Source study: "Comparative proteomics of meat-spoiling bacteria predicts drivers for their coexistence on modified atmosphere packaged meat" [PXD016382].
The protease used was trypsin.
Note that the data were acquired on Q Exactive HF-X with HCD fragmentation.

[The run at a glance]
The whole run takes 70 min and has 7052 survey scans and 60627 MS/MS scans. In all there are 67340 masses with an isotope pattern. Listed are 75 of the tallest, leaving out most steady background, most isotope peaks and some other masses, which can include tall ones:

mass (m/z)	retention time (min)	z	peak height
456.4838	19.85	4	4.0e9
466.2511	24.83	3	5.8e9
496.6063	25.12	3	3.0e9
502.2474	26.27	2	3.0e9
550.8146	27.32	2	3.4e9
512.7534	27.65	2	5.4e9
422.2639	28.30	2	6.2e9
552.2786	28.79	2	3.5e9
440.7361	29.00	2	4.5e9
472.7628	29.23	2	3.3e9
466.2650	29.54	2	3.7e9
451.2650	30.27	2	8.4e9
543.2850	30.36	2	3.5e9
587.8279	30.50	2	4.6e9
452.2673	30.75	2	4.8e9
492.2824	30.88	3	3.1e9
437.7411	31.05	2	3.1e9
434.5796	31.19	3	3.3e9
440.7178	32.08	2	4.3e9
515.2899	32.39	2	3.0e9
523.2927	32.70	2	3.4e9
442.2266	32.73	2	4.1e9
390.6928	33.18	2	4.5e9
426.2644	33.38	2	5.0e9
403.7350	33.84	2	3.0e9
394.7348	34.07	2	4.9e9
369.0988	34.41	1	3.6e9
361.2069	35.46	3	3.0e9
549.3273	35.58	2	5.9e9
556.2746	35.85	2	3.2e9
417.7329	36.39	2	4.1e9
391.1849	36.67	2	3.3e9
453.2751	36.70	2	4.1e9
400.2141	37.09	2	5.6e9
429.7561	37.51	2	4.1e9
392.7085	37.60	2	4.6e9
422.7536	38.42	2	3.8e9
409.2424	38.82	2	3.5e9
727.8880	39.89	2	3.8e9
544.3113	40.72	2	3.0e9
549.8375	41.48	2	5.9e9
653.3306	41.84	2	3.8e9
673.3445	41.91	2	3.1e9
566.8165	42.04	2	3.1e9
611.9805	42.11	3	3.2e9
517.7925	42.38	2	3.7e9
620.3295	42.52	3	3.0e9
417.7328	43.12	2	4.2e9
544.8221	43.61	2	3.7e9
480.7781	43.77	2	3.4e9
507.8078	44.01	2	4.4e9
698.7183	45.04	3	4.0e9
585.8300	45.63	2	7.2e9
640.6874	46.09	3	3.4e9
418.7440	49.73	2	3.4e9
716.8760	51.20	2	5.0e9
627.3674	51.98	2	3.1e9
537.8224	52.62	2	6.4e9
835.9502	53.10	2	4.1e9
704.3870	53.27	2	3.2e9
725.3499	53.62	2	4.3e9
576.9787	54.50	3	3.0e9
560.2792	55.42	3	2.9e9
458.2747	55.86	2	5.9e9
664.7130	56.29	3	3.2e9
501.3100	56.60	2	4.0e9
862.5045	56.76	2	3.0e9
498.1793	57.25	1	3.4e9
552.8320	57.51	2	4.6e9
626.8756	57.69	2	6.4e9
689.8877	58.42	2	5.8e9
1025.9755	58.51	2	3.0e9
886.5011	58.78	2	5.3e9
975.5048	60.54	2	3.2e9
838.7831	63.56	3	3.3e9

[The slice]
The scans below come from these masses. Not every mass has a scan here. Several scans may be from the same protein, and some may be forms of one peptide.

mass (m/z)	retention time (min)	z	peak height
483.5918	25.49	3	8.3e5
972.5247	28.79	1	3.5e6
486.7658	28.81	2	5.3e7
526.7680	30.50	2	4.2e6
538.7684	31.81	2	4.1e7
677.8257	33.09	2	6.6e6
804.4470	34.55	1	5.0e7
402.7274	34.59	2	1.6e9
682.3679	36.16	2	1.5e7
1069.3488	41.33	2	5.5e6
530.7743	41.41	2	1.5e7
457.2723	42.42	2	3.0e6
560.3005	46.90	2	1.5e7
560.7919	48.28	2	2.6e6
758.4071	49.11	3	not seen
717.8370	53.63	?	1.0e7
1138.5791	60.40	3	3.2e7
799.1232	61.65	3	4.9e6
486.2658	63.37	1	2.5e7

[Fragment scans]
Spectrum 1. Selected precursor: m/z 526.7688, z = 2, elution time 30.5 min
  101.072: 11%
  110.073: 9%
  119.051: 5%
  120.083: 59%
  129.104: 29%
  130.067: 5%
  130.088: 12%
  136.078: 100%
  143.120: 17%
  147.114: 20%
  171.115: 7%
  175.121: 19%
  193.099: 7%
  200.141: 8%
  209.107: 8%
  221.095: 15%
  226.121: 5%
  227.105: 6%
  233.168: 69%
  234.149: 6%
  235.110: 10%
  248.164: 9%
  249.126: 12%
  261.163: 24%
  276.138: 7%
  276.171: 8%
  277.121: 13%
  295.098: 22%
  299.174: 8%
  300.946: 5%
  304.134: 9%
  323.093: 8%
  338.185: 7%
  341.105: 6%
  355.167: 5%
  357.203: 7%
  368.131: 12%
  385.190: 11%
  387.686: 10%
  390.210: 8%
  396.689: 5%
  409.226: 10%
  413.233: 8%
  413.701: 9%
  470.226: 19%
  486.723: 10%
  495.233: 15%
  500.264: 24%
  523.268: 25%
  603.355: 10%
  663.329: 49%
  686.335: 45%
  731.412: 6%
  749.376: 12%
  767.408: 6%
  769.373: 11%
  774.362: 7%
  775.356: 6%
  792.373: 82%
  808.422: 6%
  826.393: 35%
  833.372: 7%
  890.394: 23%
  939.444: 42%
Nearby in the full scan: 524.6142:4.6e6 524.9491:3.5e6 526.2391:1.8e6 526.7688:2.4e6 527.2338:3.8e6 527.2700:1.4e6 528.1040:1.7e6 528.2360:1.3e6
Plausible peptides: {"IFEYSHTR": 0.99}
Source protein: GntR family transcriptional regulator (KII88_00220, A0AB35FVU1)
Peak labels: 175.121 y1, 276.171 y2, 413.233 y3, 500.264 y4, 663.329 y5, 792.373 y6, 396.689 y6 2+, 939.444 y7, 470.226 y7 2+, 261.163 b2, 390.210 b3, 774.362 y6-H2O, 387.686 y6-H2O 2+, 233.168 a2, 249.126 internal FE-CO, 277.121 internal FE, 110.073 immonium H, 120.083 immonium F, 136.078 immonium Y

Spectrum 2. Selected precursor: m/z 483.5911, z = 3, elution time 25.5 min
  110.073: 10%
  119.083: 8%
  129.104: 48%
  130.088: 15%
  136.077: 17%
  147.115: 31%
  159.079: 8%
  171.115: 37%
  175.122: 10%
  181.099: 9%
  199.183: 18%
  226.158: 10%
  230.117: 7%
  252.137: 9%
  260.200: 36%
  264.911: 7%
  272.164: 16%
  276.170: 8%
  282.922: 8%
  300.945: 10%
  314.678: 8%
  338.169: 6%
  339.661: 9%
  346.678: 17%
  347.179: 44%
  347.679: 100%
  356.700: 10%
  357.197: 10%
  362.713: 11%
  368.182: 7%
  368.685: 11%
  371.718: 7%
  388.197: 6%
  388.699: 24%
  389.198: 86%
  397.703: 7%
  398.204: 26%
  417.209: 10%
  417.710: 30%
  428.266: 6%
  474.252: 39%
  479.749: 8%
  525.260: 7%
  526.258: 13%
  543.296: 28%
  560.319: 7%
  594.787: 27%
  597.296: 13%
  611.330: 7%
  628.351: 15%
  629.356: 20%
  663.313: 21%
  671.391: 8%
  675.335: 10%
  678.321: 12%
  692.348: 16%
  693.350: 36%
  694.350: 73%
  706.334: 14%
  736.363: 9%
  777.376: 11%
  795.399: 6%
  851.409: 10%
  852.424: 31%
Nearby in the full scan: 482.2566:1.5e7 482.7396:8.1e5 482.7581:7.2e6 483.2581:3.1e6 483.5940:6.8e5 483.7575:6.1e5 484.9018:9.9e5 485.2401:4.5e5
Plausible peptides: {"RISADKATDDDIK as its M+1 isotope": 0.99}
Source protein: GntR family transcriptional regulator (KII88_00220, A0AB35FVU1)
Peak labels: 147.115 y1, 260.200 y2, 706.334 y6, 777.376 y7, 428.266 b4, 543.296 b5, 671.391 b6, 371.718 b7 2+, 594.787 b11 2+, 129.104 y1-H2O, 130.088 y1-NH3, 362.713 b7-H2O 2+

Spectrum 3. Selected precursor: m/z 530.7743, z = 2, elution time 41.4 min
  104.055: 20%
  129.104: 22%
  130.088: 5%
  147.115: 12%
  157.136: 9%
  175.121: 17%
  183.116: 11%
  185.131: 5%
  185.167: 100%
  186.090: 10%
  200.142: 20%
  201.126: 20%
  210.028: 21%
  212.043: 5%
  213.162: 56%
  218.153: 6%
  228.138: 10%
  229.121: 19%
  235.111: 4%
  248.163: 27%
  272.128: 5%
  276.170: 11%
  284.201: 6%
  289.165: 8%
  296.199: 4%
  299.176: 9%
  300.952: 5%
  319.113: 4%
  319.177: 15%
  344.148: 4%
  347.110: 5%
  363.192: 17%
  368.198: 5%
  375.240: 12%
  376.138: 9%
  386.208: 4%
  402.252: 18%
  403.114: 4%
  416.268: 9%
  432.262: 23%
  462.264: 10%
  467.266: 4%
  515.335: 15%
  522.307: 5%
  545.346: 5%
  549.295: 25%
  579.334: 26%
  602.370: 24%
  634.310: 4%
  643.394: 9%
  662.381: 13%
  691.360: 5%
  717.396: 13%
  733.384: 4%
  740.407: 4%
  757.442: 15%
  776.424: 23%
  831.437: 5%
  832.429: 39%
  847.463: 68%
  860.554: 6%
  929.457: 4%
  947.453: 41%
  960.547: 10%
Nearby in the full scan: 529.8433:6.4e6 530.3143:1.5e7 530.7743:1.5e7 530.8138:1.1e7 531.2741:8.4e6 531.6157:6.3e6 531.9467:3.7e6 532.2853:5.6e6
Plausible peptides: {"DGMNQILNR": 0.90}
Source protein: Asp23/Gls24 family envelope stress response protein (KII88_03835, A0AB35FZB4)
Peak labels: 175.121 y1, 289.165 y2, 402.252 y3, 515.335 y4, 643.394 y5, 757.442 y6, 740.407 y6-NH3, 104.055 immonium M
Likely interfering peptide: VLANLSVDTK, 2+, precursor 530.31. Ions: 147.115 y1, 213.162 b2, 248.163 y2, 284.201 b3, 363.192 y3, 462.264 y4, 549.295 y5, 662.381 y6, 776.424 y7, 847.463 y8, 960.547 y9

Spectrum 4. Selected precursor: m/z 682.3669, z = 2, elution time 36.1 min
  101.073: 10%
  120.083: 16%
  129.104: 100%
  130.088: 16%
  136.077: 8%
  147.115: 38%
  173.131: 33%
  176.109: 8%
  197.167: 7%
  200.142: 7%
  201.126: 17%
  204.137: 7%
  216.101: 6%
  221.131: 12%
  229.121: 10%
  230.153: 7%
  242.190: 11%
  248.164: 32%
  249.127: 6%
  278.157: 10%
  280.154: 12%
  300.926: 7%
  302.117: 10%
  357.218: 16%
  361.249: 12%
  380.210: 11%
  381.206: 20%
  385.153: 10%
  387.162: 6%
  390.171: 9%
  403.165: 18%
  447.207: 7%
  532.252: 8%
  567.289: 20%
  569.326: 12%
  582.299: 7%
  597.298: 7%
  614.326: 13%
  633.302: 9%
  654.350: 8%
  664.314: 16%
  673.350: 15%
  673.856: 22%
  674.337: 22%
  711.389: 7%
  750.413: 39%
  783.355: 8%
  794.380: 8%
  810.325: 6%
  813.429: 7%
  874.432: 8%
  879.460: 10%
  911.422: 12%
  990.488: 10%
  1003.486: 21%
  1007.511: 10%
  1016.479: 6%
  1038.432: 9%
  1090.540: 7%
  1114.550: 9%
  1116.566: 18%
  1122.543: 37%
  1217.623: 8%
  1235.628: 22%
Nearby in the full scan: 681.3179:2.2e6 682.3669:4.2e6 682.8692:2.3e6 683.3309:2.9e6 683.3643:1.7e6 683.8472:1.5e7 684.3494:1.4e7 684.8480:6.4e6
Plausible peptides: {"KLDQEPYELTK": 0.99}
Source protein: GntR family transcriptional regulator (KII88_00220, A0AB35FVU1)
Peak labels: 147.115 y1, 248.164 y2, 361.249 y3, 750.413 y6, 879.460 y7, 1007.511 y8, 1122.543 y9, 1235.628 y10, 242.190 b2, 357.218 b3, 614.326 b5, 874.432 b7, 1003.486 b8, 1116.566 b9, 1217.623 b10, 129.104 y1-H2O, 130.088 y1-NH3, 230.153 y2-H2O, 990.488 y8-NH3, 597.298 b5-NH3, 673.856 precursor-NH3 2+, 201.126 internal LD-CO, 229.121 internal LD, 390.171 internal EPY, 101.073 immonium Q, 136.077 immonium Y

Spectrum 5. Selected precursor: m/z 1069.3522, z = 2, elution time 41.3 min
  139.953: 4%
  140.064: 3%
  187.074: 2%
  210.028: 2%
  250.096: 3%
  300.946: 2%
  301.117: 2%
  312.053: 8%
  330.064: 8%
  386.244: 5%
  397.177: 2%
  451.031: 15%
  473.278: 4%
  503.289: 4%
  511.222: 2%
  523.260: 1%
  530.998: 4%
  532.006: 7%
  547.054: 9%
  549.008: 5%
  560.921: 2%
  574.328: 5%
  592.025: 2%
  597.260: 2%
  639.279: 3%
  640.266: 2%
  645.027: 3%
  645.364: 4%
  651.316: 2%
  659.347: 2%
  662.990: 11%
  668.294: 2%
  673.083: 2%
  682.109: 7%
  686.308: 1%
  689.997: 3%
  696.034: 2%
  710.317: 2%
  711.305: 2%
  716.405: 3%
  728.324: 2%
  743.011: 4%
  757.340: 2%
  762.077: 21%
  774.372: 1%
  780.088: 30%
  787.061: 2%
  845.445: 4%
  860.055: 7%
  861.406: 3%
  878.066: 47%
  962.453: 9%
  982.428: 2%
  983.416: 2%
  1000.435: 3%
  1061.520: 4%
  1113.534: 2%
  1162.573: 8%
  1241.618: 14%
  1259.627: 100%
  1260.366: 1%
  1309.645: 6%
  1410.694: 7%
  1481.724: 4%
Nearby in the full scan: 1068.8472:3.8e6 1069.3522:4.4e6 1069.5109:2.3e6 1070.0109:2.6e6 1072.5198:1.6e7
Plausible peptides: not identified

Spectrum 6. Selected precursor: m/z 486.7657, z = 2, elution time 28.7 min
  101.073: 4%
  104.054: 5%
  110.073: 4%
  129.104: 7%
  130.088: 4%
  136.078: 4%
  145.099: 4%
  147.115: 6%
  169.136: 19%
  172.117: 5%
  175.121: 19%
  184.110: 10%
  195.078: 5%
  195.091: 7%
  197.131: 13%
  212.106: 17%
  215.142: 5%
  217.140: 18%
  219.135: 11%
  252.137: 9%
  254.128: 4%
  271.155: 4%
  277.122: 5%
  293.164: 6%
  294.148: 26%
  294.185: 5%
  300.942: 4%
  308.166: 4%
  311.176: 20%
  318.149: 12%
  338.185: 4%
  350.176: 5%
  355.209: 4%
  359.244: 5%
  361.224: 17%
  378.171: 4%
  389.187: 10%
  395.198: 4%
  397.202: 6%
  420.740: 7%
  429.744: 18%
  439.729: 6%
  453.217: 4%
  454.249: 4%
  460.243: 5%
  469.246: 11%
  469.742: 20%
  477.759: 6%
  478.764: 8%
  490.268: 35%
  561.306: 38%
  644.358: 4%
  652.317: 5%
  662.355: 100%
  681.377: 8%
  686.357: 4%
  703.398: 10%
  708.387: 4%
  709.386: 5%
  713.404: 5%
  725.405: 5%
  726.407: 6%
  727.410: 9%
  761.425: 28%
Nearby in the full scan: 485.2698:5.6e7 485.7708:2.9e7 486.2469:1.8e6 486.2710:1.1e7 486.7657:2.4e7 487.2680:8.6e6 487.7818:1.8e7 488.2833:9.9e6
Plausible peptides: {"NPVTAESVR": 0.99}
Source protein: Replication protein (KIJ07_04625, A0ABS7V2V2)
Peak labels: 175.121 y1, 361.224 y3, 490.268 y4, 561.306 y5, 662.355 y6, 761.425 y7, 429.744 y8 2+, 212.106 b2, 311.176 b3, 420.740 y8-H2O 2+, 195.078 b2-NH3, 293.164 b3-H2O, 294.148 b3-NH3, 395.198 b4-NH3, 184.110 a2, 477.759 precursor-H2O 2+, 169.136 internal PV-CO, 197.131 internal PV

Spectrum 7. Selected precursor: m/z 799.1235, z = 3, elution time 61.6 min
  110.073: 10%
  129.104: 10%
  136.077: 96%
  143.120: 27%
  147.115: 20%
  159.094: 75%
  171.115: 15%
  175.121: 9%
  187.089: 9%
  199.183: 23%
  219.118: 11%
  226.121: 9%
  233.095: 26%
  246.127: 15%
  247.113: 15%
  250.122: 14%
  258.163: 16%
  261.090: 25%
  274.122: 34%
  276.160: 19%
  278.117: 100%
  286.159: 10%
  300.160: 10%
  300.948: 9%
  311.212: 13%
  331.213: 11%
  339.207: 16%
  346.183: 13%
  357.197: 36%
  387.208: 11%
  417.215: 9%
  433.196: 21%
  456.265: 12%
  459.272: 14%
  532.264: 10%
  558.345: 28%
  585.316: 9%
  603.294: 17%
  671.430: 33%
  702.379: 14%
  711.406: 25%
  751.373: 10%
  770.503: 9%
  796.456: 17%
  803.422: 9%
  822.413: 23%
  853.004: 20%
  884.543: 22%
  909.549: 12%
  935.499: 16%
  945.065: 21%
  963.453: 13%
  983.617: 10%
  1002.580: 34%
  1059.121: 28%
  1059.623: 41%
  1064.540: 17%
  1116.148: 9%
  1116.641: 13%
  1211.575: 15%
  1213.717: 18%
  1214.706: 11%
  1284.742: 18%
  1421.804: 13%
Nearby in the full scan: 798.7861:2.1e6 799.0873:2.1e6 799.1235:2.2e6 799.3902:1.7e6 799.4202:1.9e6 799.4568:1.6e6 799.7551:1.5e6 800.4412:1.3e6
Plausible peptides: {"YNLDALLGIHATEVNVIVQGVR as its M+1 isotope": 0.99}
Source protein: Asp23/Gls24 family envelope stress response protein (KII88_03835, A0AB35FZB4)
Peak labels: 175.121 y1, 331.213 y3, 459.272 y4, 558.345 y5, 671.430 y6, 770.503 y7, 884.543 y8, 983.617 y9, 1213.717 y11, 1284.742 y12, 1421.804 y13, 711.406 y13 2+, 796.456 y15 2+, 853.004 y16 2+, 909.549 y17 2+, 945.065 y18 2+, 1002.580 y19 2+, 1059.121 y20 2+, 1116.148 y21 2+, 278.117 b2, 261.090 b2-NH3, 250.122 a2, 143.120 internal LG-CO, 171.115 internal LG, 300.160 internal LDA, 110.073 immonium H, 136.077 immonium Y, 1059.623 y20 2+ isotope, 1116.641 y21 2+ isotope

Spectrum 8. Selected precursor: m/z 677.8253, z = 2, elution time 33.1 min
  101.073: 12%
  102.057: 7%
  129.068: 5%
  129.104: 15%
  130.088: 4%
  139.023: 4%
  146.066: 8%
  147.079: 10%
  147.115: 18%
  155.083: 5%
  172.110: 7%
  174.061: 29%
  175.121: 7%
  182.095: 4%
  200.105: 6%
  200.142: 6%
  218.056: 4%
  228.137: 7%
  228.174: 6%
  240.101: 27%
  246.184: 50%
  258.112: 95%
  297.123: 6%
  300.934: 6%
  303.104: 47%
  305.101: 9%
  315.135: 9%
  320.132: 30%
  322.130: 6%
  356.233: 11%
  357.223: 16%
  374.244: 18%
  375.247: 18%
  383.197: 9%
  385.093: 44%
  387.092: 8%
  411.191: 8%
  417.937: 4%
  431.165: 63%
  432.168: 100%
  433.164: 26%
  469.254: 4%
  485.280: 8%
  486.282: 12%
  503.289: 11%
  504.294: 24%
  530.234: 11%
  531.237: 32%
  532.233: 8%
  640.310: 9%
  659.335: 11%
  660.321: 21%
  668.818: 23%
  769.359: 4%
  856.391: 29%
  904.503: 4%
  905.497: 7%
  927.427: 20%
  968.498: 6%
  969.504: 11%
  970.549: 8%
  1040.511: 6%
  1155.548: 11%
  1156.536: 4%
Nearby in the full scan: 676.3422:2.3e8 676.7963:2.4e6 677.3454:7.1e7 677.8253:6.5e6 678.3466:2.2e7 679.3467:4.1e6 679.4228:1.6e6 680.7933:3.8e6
Plausible peptides: {"QADLASEYNTSR": 0.99}
Source protein: GntR family transcriptional regulator (KII88_00220, A0AB35FVU1)
Peak labels: 175.121 y1, 640.310 y5, 769.359 y6, 856.391 y7, 927.427 y8, 1040.511 y9, 1155.548 y10, 200.105 b2, 315.135 b3, 182.095 b2-H2O, 297.123 b3-H2O, 411.191 b4-NH3, 101.073 a1, 172.110 a2, 668.818 precursor-H2O 2+, 102.057 immonium E

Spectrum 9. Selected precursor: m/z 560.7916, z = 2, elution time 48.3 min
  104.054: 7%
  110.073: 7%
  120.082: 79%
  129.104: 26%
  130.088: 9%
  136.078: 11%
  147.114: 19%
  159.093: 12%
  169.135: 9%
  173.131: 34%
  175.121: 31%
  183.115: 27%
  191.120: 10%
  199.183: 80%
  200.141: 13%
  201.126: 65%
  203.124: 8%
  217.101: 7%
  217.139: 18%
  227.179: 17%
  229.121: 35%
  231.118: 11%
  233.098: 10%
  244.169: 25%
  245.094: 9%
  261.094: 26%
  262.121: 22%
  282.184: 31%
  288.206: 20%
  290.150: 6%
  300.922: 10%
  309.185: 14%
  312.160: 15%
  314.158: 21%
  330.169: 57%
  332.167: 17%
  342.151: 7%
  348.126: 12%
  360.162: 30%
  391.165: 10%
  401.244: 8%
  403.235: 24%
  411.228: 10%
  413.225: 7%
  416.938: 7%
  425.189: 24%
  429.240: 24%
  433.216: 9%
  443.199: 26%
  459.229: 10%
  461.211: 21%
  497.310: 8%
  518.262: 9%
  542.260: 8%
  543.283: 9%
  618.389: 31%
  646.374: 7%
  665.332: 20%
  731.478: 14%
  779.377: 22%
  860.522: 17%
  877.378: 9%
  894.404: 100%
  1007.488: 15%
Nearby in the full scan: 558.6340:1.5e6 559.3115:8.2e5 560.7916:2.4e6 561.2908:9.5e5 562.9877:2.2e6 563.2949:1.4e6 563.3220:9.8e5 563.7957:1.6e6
Plausible peptides: {"LLN[Deamidated]NFDIDR": 0.98}
Source protein: Replication protein (KIJ07_04625, A0ABS7V2V2)
Peak labels: 175.121 y1, 290.150 y2, 403.235 y3, 518.262 y4, 665.332 y5, 779.377 y6, 894.404 y7, 1007.488 y8, 227.179 b2, 877.378 y7-NH3, 199.183 a2, 120.082 immonium F

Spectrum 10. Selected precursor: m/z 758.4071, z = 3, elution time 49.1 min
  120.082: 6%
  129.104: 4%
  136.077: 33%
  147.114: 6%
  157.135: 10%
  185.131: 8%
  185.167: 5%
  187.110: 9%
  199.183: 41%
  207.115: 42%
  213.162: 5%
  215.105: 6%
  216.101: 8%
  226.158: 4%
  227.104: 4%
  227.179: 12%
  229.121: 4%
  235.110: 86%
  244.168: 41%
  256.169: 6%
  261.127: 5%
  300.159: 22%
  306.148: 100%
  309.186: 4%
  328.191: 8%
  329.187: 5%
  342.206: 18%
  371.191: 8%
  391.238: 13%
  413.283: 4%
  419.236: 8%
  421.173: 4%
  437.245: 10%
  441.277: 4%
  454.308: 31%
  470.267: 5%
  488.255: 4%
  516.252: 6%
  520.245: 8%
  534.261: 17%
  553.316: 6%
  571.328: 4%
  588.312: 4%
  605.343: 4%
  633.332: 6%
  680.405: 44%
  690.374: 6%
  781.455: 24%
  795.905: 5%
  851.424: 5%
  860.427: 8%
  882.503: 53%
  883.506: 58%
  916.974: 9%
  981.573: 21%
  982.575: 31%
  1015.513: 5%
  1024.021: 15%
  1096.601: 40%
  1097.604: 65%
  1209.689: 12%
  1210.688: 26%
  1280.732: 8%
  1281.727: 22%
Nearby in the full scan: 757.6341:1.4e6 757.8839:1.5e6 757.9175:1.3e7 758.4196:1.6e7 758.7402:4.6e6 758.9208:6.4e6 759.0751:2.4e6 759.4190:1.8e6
Plausible peptides: no peptide assigned

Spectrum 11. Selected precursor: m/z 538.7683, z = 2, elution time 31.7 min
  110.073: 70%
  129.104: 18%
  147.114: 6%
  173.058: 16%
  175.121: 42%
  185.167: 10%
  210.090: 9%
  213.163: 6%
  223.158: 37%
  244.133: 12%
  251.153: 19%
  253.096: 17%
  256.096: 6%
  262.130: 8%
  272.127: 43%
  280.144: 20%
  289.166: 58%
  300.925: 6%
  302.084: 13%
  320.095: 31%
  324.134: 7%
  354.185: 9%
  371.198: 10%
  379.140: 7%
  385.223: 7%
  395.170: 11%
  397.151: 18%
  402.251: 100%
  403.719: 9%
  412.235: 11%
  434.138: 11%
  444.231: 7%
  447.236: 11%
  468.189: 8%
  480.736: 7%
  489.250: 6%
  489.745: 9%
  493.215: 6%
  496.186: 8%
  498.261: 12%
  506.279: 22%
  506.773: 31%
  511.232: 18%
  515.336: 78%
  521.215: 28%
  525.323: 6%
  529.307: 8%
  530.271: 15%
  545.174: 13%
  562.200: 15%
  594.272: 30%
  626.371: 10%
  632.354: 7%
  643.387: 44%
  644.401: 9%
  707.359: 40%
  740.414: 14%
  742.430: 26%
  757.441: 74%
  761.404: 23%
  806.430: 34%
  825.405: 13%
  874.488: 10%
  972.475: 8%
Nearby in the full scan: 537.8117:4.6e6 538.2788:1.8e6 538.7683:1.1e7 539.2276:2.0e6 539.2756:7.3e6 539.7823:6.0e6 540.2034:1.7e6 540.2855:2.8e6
Against scan 3, the neutral mass is about 15.99 Da heavier. Shared peaks include scan 3's y1, y2, y3, y4 and y6.
Plausible peptides: {"DGM[Oxidation]NQILNR": 0.99}
Source protein: Asp23/Gls24 family envelope stress response protein (KII88_03835, A0AB35FZB4)
Peak labels: 175.121 y1, 289.166 y2, 402.251 y3, 515.336 y4, 757.441 y6, 173.058 b2, 320.095 b3, 434.138 b4, 562.200 b5, 385.223 y3-NH3, 626.371 y5-NH3, 740.414 y6-NH3, 444.231 y7-NH3 2+, 256.096 b3-CH4SO, 302.084 b3-H2O, 545.174 b5-NH3
Likely interfering peptide: DGVVIM[Oxidation]NASR, 2+, precursor 539.28. Ions: 272.127 b3, 371.198 b4, 447.236 y4, 594.272 y5, 707.359 y6, 806.430 y7

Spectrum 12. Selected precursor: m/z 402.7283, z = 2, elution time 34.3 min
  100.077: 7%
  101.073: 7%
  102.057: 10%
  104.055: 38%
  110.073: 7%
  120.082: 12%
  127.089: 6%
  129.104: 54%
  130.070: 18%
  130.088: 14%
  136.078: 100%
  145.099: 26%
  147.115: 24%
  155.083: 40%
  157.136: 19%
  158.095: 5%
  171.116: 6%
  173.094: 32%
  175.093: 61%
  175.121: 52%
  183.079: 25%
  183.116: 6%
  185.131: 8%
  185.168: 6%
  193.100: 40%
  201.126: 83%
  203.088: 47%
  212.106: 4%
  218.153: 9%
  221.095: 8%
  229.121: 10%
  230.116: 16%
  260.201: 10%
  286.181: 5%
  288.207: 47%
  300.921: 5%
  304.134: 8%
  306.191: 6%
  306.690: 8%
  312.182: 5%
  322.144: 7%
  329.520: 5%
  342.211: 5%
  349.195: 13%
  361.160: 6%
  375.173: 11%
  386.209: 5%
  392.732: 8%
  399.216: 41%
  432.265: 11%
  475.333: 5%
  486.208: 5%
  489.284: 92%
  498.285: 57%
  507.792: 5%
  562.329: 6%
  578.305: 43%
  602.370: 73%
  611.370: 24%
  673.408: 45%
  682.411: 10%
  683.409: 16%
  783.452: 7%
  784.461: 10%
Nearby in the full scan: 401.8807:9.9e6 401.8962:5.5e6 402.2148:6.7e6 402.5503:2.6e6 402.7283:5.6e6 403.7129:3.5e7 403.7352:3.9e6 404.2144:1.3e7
Plausible peptides: {"MAIGSAVR": 0.95}
Source protein: GntR family transcriptional regulator (KII88_00220, A0AB35FVU1)
Peak labels: 175.121 y1, 432.265 y4, 489.284 y5, 602.370 y6, 673.408 y7, 203.088 b2, 158.095 y1-NH3, 175.093 a2, 104.055 immonium M
Likely interfering peptide: EAGYTAIVSHR, 3+, precursor 401.88. Ions: 312.182 y2, 399.216 y3, 498.285 y4, 611.370 y5, 682.411 y6, 783.452 y7

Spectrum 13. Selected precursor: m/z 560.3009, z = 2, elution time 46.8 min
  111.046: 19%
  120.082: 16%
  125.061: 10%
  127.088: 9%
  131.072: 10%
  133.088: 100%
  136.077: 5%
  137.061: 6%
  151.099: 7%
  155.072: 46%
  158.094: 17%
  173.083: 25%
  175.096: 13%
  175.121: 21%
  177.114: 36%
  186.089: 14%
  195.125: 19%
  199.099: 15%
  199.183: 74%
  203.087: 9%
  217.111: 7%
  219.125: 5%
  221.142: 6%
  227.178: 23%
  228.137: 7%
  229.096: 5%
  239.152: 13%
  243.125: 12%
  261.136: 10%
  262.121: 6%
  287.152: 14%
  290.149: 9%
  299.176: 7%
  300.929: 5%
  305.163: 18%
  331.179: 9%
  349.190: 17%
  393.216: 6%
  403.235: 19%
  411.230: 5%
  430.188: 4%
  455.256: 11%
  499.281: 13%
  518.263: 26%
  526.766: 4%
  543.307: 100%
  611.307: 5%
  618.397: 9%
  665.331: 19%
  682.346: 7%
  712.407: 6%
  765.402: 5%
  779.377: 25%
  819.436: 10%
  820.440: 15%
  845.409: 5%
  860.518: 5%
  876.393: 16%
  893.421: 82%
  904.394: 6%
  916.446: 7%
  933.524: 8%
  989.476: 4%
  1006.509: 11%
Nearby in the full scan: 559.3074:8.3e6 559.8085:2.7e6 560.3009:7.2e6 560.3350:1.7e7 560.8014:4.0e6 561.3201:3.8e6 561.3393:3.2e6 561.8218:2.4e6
Compared with scan 9, this peptide measures about 0.98 Da lighter. Recurring here: scan 9's b2, y1, y2, y3, y4, y5 and y6. Moved by the same mass: that scan's y7 to 893.421, y8 to 1006.509.
Plausible peptides: {"LLNNFDIDR": 0.99}
Source protein: Replication protein (KIJ07_04625, A0ABS7V2V2)
Peak labels: 175.121 y1, 290.149 y2, 403.235 y3, 518.263 y4, 665.331 y5, 779.377 y6, 893.421 y7, 1006.509 y8, 227.178 b2, 158.094 y1-NH3, 876.393 y7-NH3, 989.476 y8-NH3, 199.183 a2, 120.082 immonium F
Likely interfering peptide: AMAYAMFASR, 2+, precursor 559.77. Ions: 203.087 b2, 611.307 y5, 682.346 y6, 845.409 y7, 916.446 y8

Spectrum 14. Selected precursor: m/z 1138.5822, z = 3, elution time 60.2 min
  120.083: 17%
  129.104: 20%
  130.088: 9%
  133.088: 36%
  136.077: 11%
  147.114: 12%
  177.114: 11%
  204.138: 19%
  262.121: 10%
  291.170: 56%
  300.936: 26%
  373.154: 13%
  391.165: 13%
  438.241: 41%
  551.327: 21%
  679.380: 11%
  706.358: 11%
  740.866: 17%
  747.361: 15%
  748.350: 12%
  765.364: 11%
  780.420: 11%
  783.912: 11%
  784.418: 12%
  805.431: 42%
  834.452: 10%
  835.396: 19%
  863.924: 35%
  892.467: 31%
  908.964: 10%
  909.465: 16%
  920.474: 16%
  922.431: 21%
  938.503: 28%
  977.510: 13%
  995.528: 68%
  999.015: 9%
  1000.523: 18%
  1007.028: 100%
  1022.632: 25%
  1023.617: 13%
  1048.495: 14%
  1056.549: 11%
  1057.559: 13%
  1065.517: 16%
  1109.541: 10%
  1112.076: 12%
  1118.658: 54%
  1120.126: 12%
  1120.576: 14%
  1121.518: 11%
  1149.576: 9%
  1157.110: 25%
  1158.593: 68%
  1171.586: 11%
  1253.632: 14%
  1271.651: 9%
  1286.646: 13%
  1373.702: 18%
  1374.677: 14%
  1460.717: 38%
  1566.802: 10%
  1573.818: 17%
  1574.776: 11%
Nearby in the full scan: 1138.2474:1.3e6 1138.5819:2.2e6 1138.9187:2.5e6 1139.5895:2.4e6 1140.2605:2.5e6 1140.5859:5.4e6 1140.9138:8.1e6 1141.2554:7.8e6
Plausible peptides: {"KQGSGTFVSPTYSSALDIISSQYGGTTQLFSGK as its M+1 isotope": 0.99}
Source protein: GntR family transcriptional regulator (KII88_00220, A0AB35FVU1)
Peak labels: 147.114 y1, 204.138 y2, 291.170 y3, 438.241 y4, 551.327 y5, 679.380 y6, 780.420 y7, 938.503 y9, 995.528 y10, 1158.593 y11, 1286.646 y12, 1373.702 y13, 1460.717 y14, 1573.818 y15, 706.358 b7, 805.431 b8, 892.467 b9, 1253.632 b12, 863.924 b17 2+, 920.474 b18 2+, 129.104 y1-H2O, 130.088 y1-NH3, 977.510 y10-H2O, 740.866 b15-H2O 2+, 120.083 immonium F, 136.077 immonium Y

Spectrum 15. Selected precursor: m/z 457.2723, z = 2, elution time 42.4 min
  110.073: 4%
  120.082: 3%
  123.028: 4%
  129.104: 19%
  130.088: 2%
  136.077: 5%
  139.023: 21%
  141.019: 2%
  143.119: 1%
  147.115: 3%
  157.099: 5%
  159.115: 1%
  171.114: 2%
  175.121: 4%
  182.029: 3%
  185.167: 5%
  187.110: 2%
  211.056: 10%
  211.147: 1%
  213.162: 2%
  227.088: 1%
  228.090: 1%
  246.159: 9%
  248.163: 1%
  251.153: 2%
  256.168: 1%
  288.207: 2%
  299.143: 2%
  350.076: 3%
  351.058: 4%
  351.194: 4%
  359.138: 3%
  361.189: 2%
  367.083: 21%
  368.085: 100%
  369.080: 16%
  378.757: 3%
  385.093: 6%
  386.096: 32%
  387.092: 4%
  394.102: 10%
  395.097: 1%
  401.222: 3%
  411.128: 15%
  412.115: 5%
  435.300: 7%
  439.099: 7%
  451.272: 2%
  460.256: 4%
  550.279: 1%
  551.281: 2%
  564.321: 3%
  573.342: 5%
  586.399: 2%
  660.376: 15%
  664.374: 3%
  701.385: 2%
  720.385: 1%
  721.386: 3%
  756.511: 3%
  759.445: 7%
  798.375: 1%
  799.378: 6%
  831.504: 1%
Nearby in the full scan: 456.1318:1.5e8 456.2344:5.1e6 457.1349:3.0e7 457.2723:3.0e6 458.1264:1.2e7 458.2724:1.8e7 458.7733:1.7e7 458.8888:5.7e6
Plausible peptides: {"VLHFEIR": 0.90}
Source protein: GntR family transcriptional regulator (KII88_00220, A0AB35FVU1)
Peak labels: 175.121 y1, 288.207 y2, 564.321 y4, 701.385 y5, 351.194 y5 2+, 213.162 b2, 185.167 a2, 110.073 immonium H, 120.082 immonium F

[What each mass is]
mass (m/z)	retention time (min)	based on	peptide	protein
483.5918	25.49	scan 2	RISADKATDDDIK as its M+1 isotope	GntR family transcriptional regulator (A0AB35FVU1)
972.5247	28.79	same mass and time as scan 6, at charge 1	NPVTAESVR	Replication protein (A0ABS7V2V2)
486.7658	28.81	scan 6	NPVTAESVR	Replication protein (A0ABS7V2V2)
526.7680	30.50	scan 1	IFEYSHTR	GntR family transcriptional regulator (A0AB35FVU1)
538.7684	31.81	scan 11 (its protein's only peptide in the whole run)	DGM[Oxidation]NQILNR	Asp23/Gls24 family envelope stress response protein (A0AB35FZB4) (rests on one peptide)
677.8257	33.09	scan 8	QADLASEYNTSR	GntR family transcriptional regulator (A0AB35FVU1)
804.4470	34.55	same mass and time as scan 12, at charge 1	MAIGSAVR	GntR family transcriptional regulator (A0AB35FVU1)
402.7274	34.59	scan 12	MAIGSAVR	GntR family transcriptional regulator (A0AB35FVU1)
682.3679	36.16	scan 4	KLDQEPYELTK	GntR family transcriptional regulator (A0AB35FVU1)
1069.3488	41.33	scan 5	no label	-
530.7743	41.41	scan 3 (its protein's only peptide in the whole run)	DGMNQILNR	Asp23/Gls24 family envelope stress response protein (A0AB35FZB4) (rests on one peptide)
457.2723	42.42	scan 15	VLHFEIR	GntR family transcriptional regulator (A0AB35FVU1)
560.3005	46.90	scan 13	LLNNFDIDR	Replication protein (A0ABS7V2V2)
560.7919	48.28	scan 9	LLN[Deamidated]NFDIDR	Replication protein (A0ABS7V2V2)
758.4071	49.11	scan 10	no label	-
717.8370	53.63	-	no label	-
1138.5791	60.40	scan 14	KQGSGTFVSPTYSSALDIISSQYGGTTQLFSGK as its M+1 isotope	GntR family transcriptional regulator (A0AB35FVU1)
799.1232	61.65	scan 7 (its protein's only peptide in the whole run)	YNLDALLGIHATEVNVIVQGVR as its M+1 isotope	Asp23/Gls24 family envelope stress response protein (A0AB35FZB4) (rests on one peptide)
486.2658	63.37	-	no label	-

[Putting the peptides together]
- Scans 1, 2, 4, 8, 12, 14 and 15: 7 peptides of GntR family transcriptional regulator (KII88_00220, A0AB35FVU1). These scans cover residues 29-40, 59-91, 98-104, 130-140, 170-190 and 214-221 of its 238 residues.
- Scans 3, 7 and 11: 2 peptides of Asp23/Gls24 family envelope stress response protein (KII88_03835, A0AB35FZB4). These scans cover residues 44-52 and 95-116 of its 119 residues.
- Scans 6, 9 and 13: 2 peptides of Replication protein (KIJ07_04625, A0ABS7V2V2). These scans cover residues 64-72 and 123-131 of its 155 residues.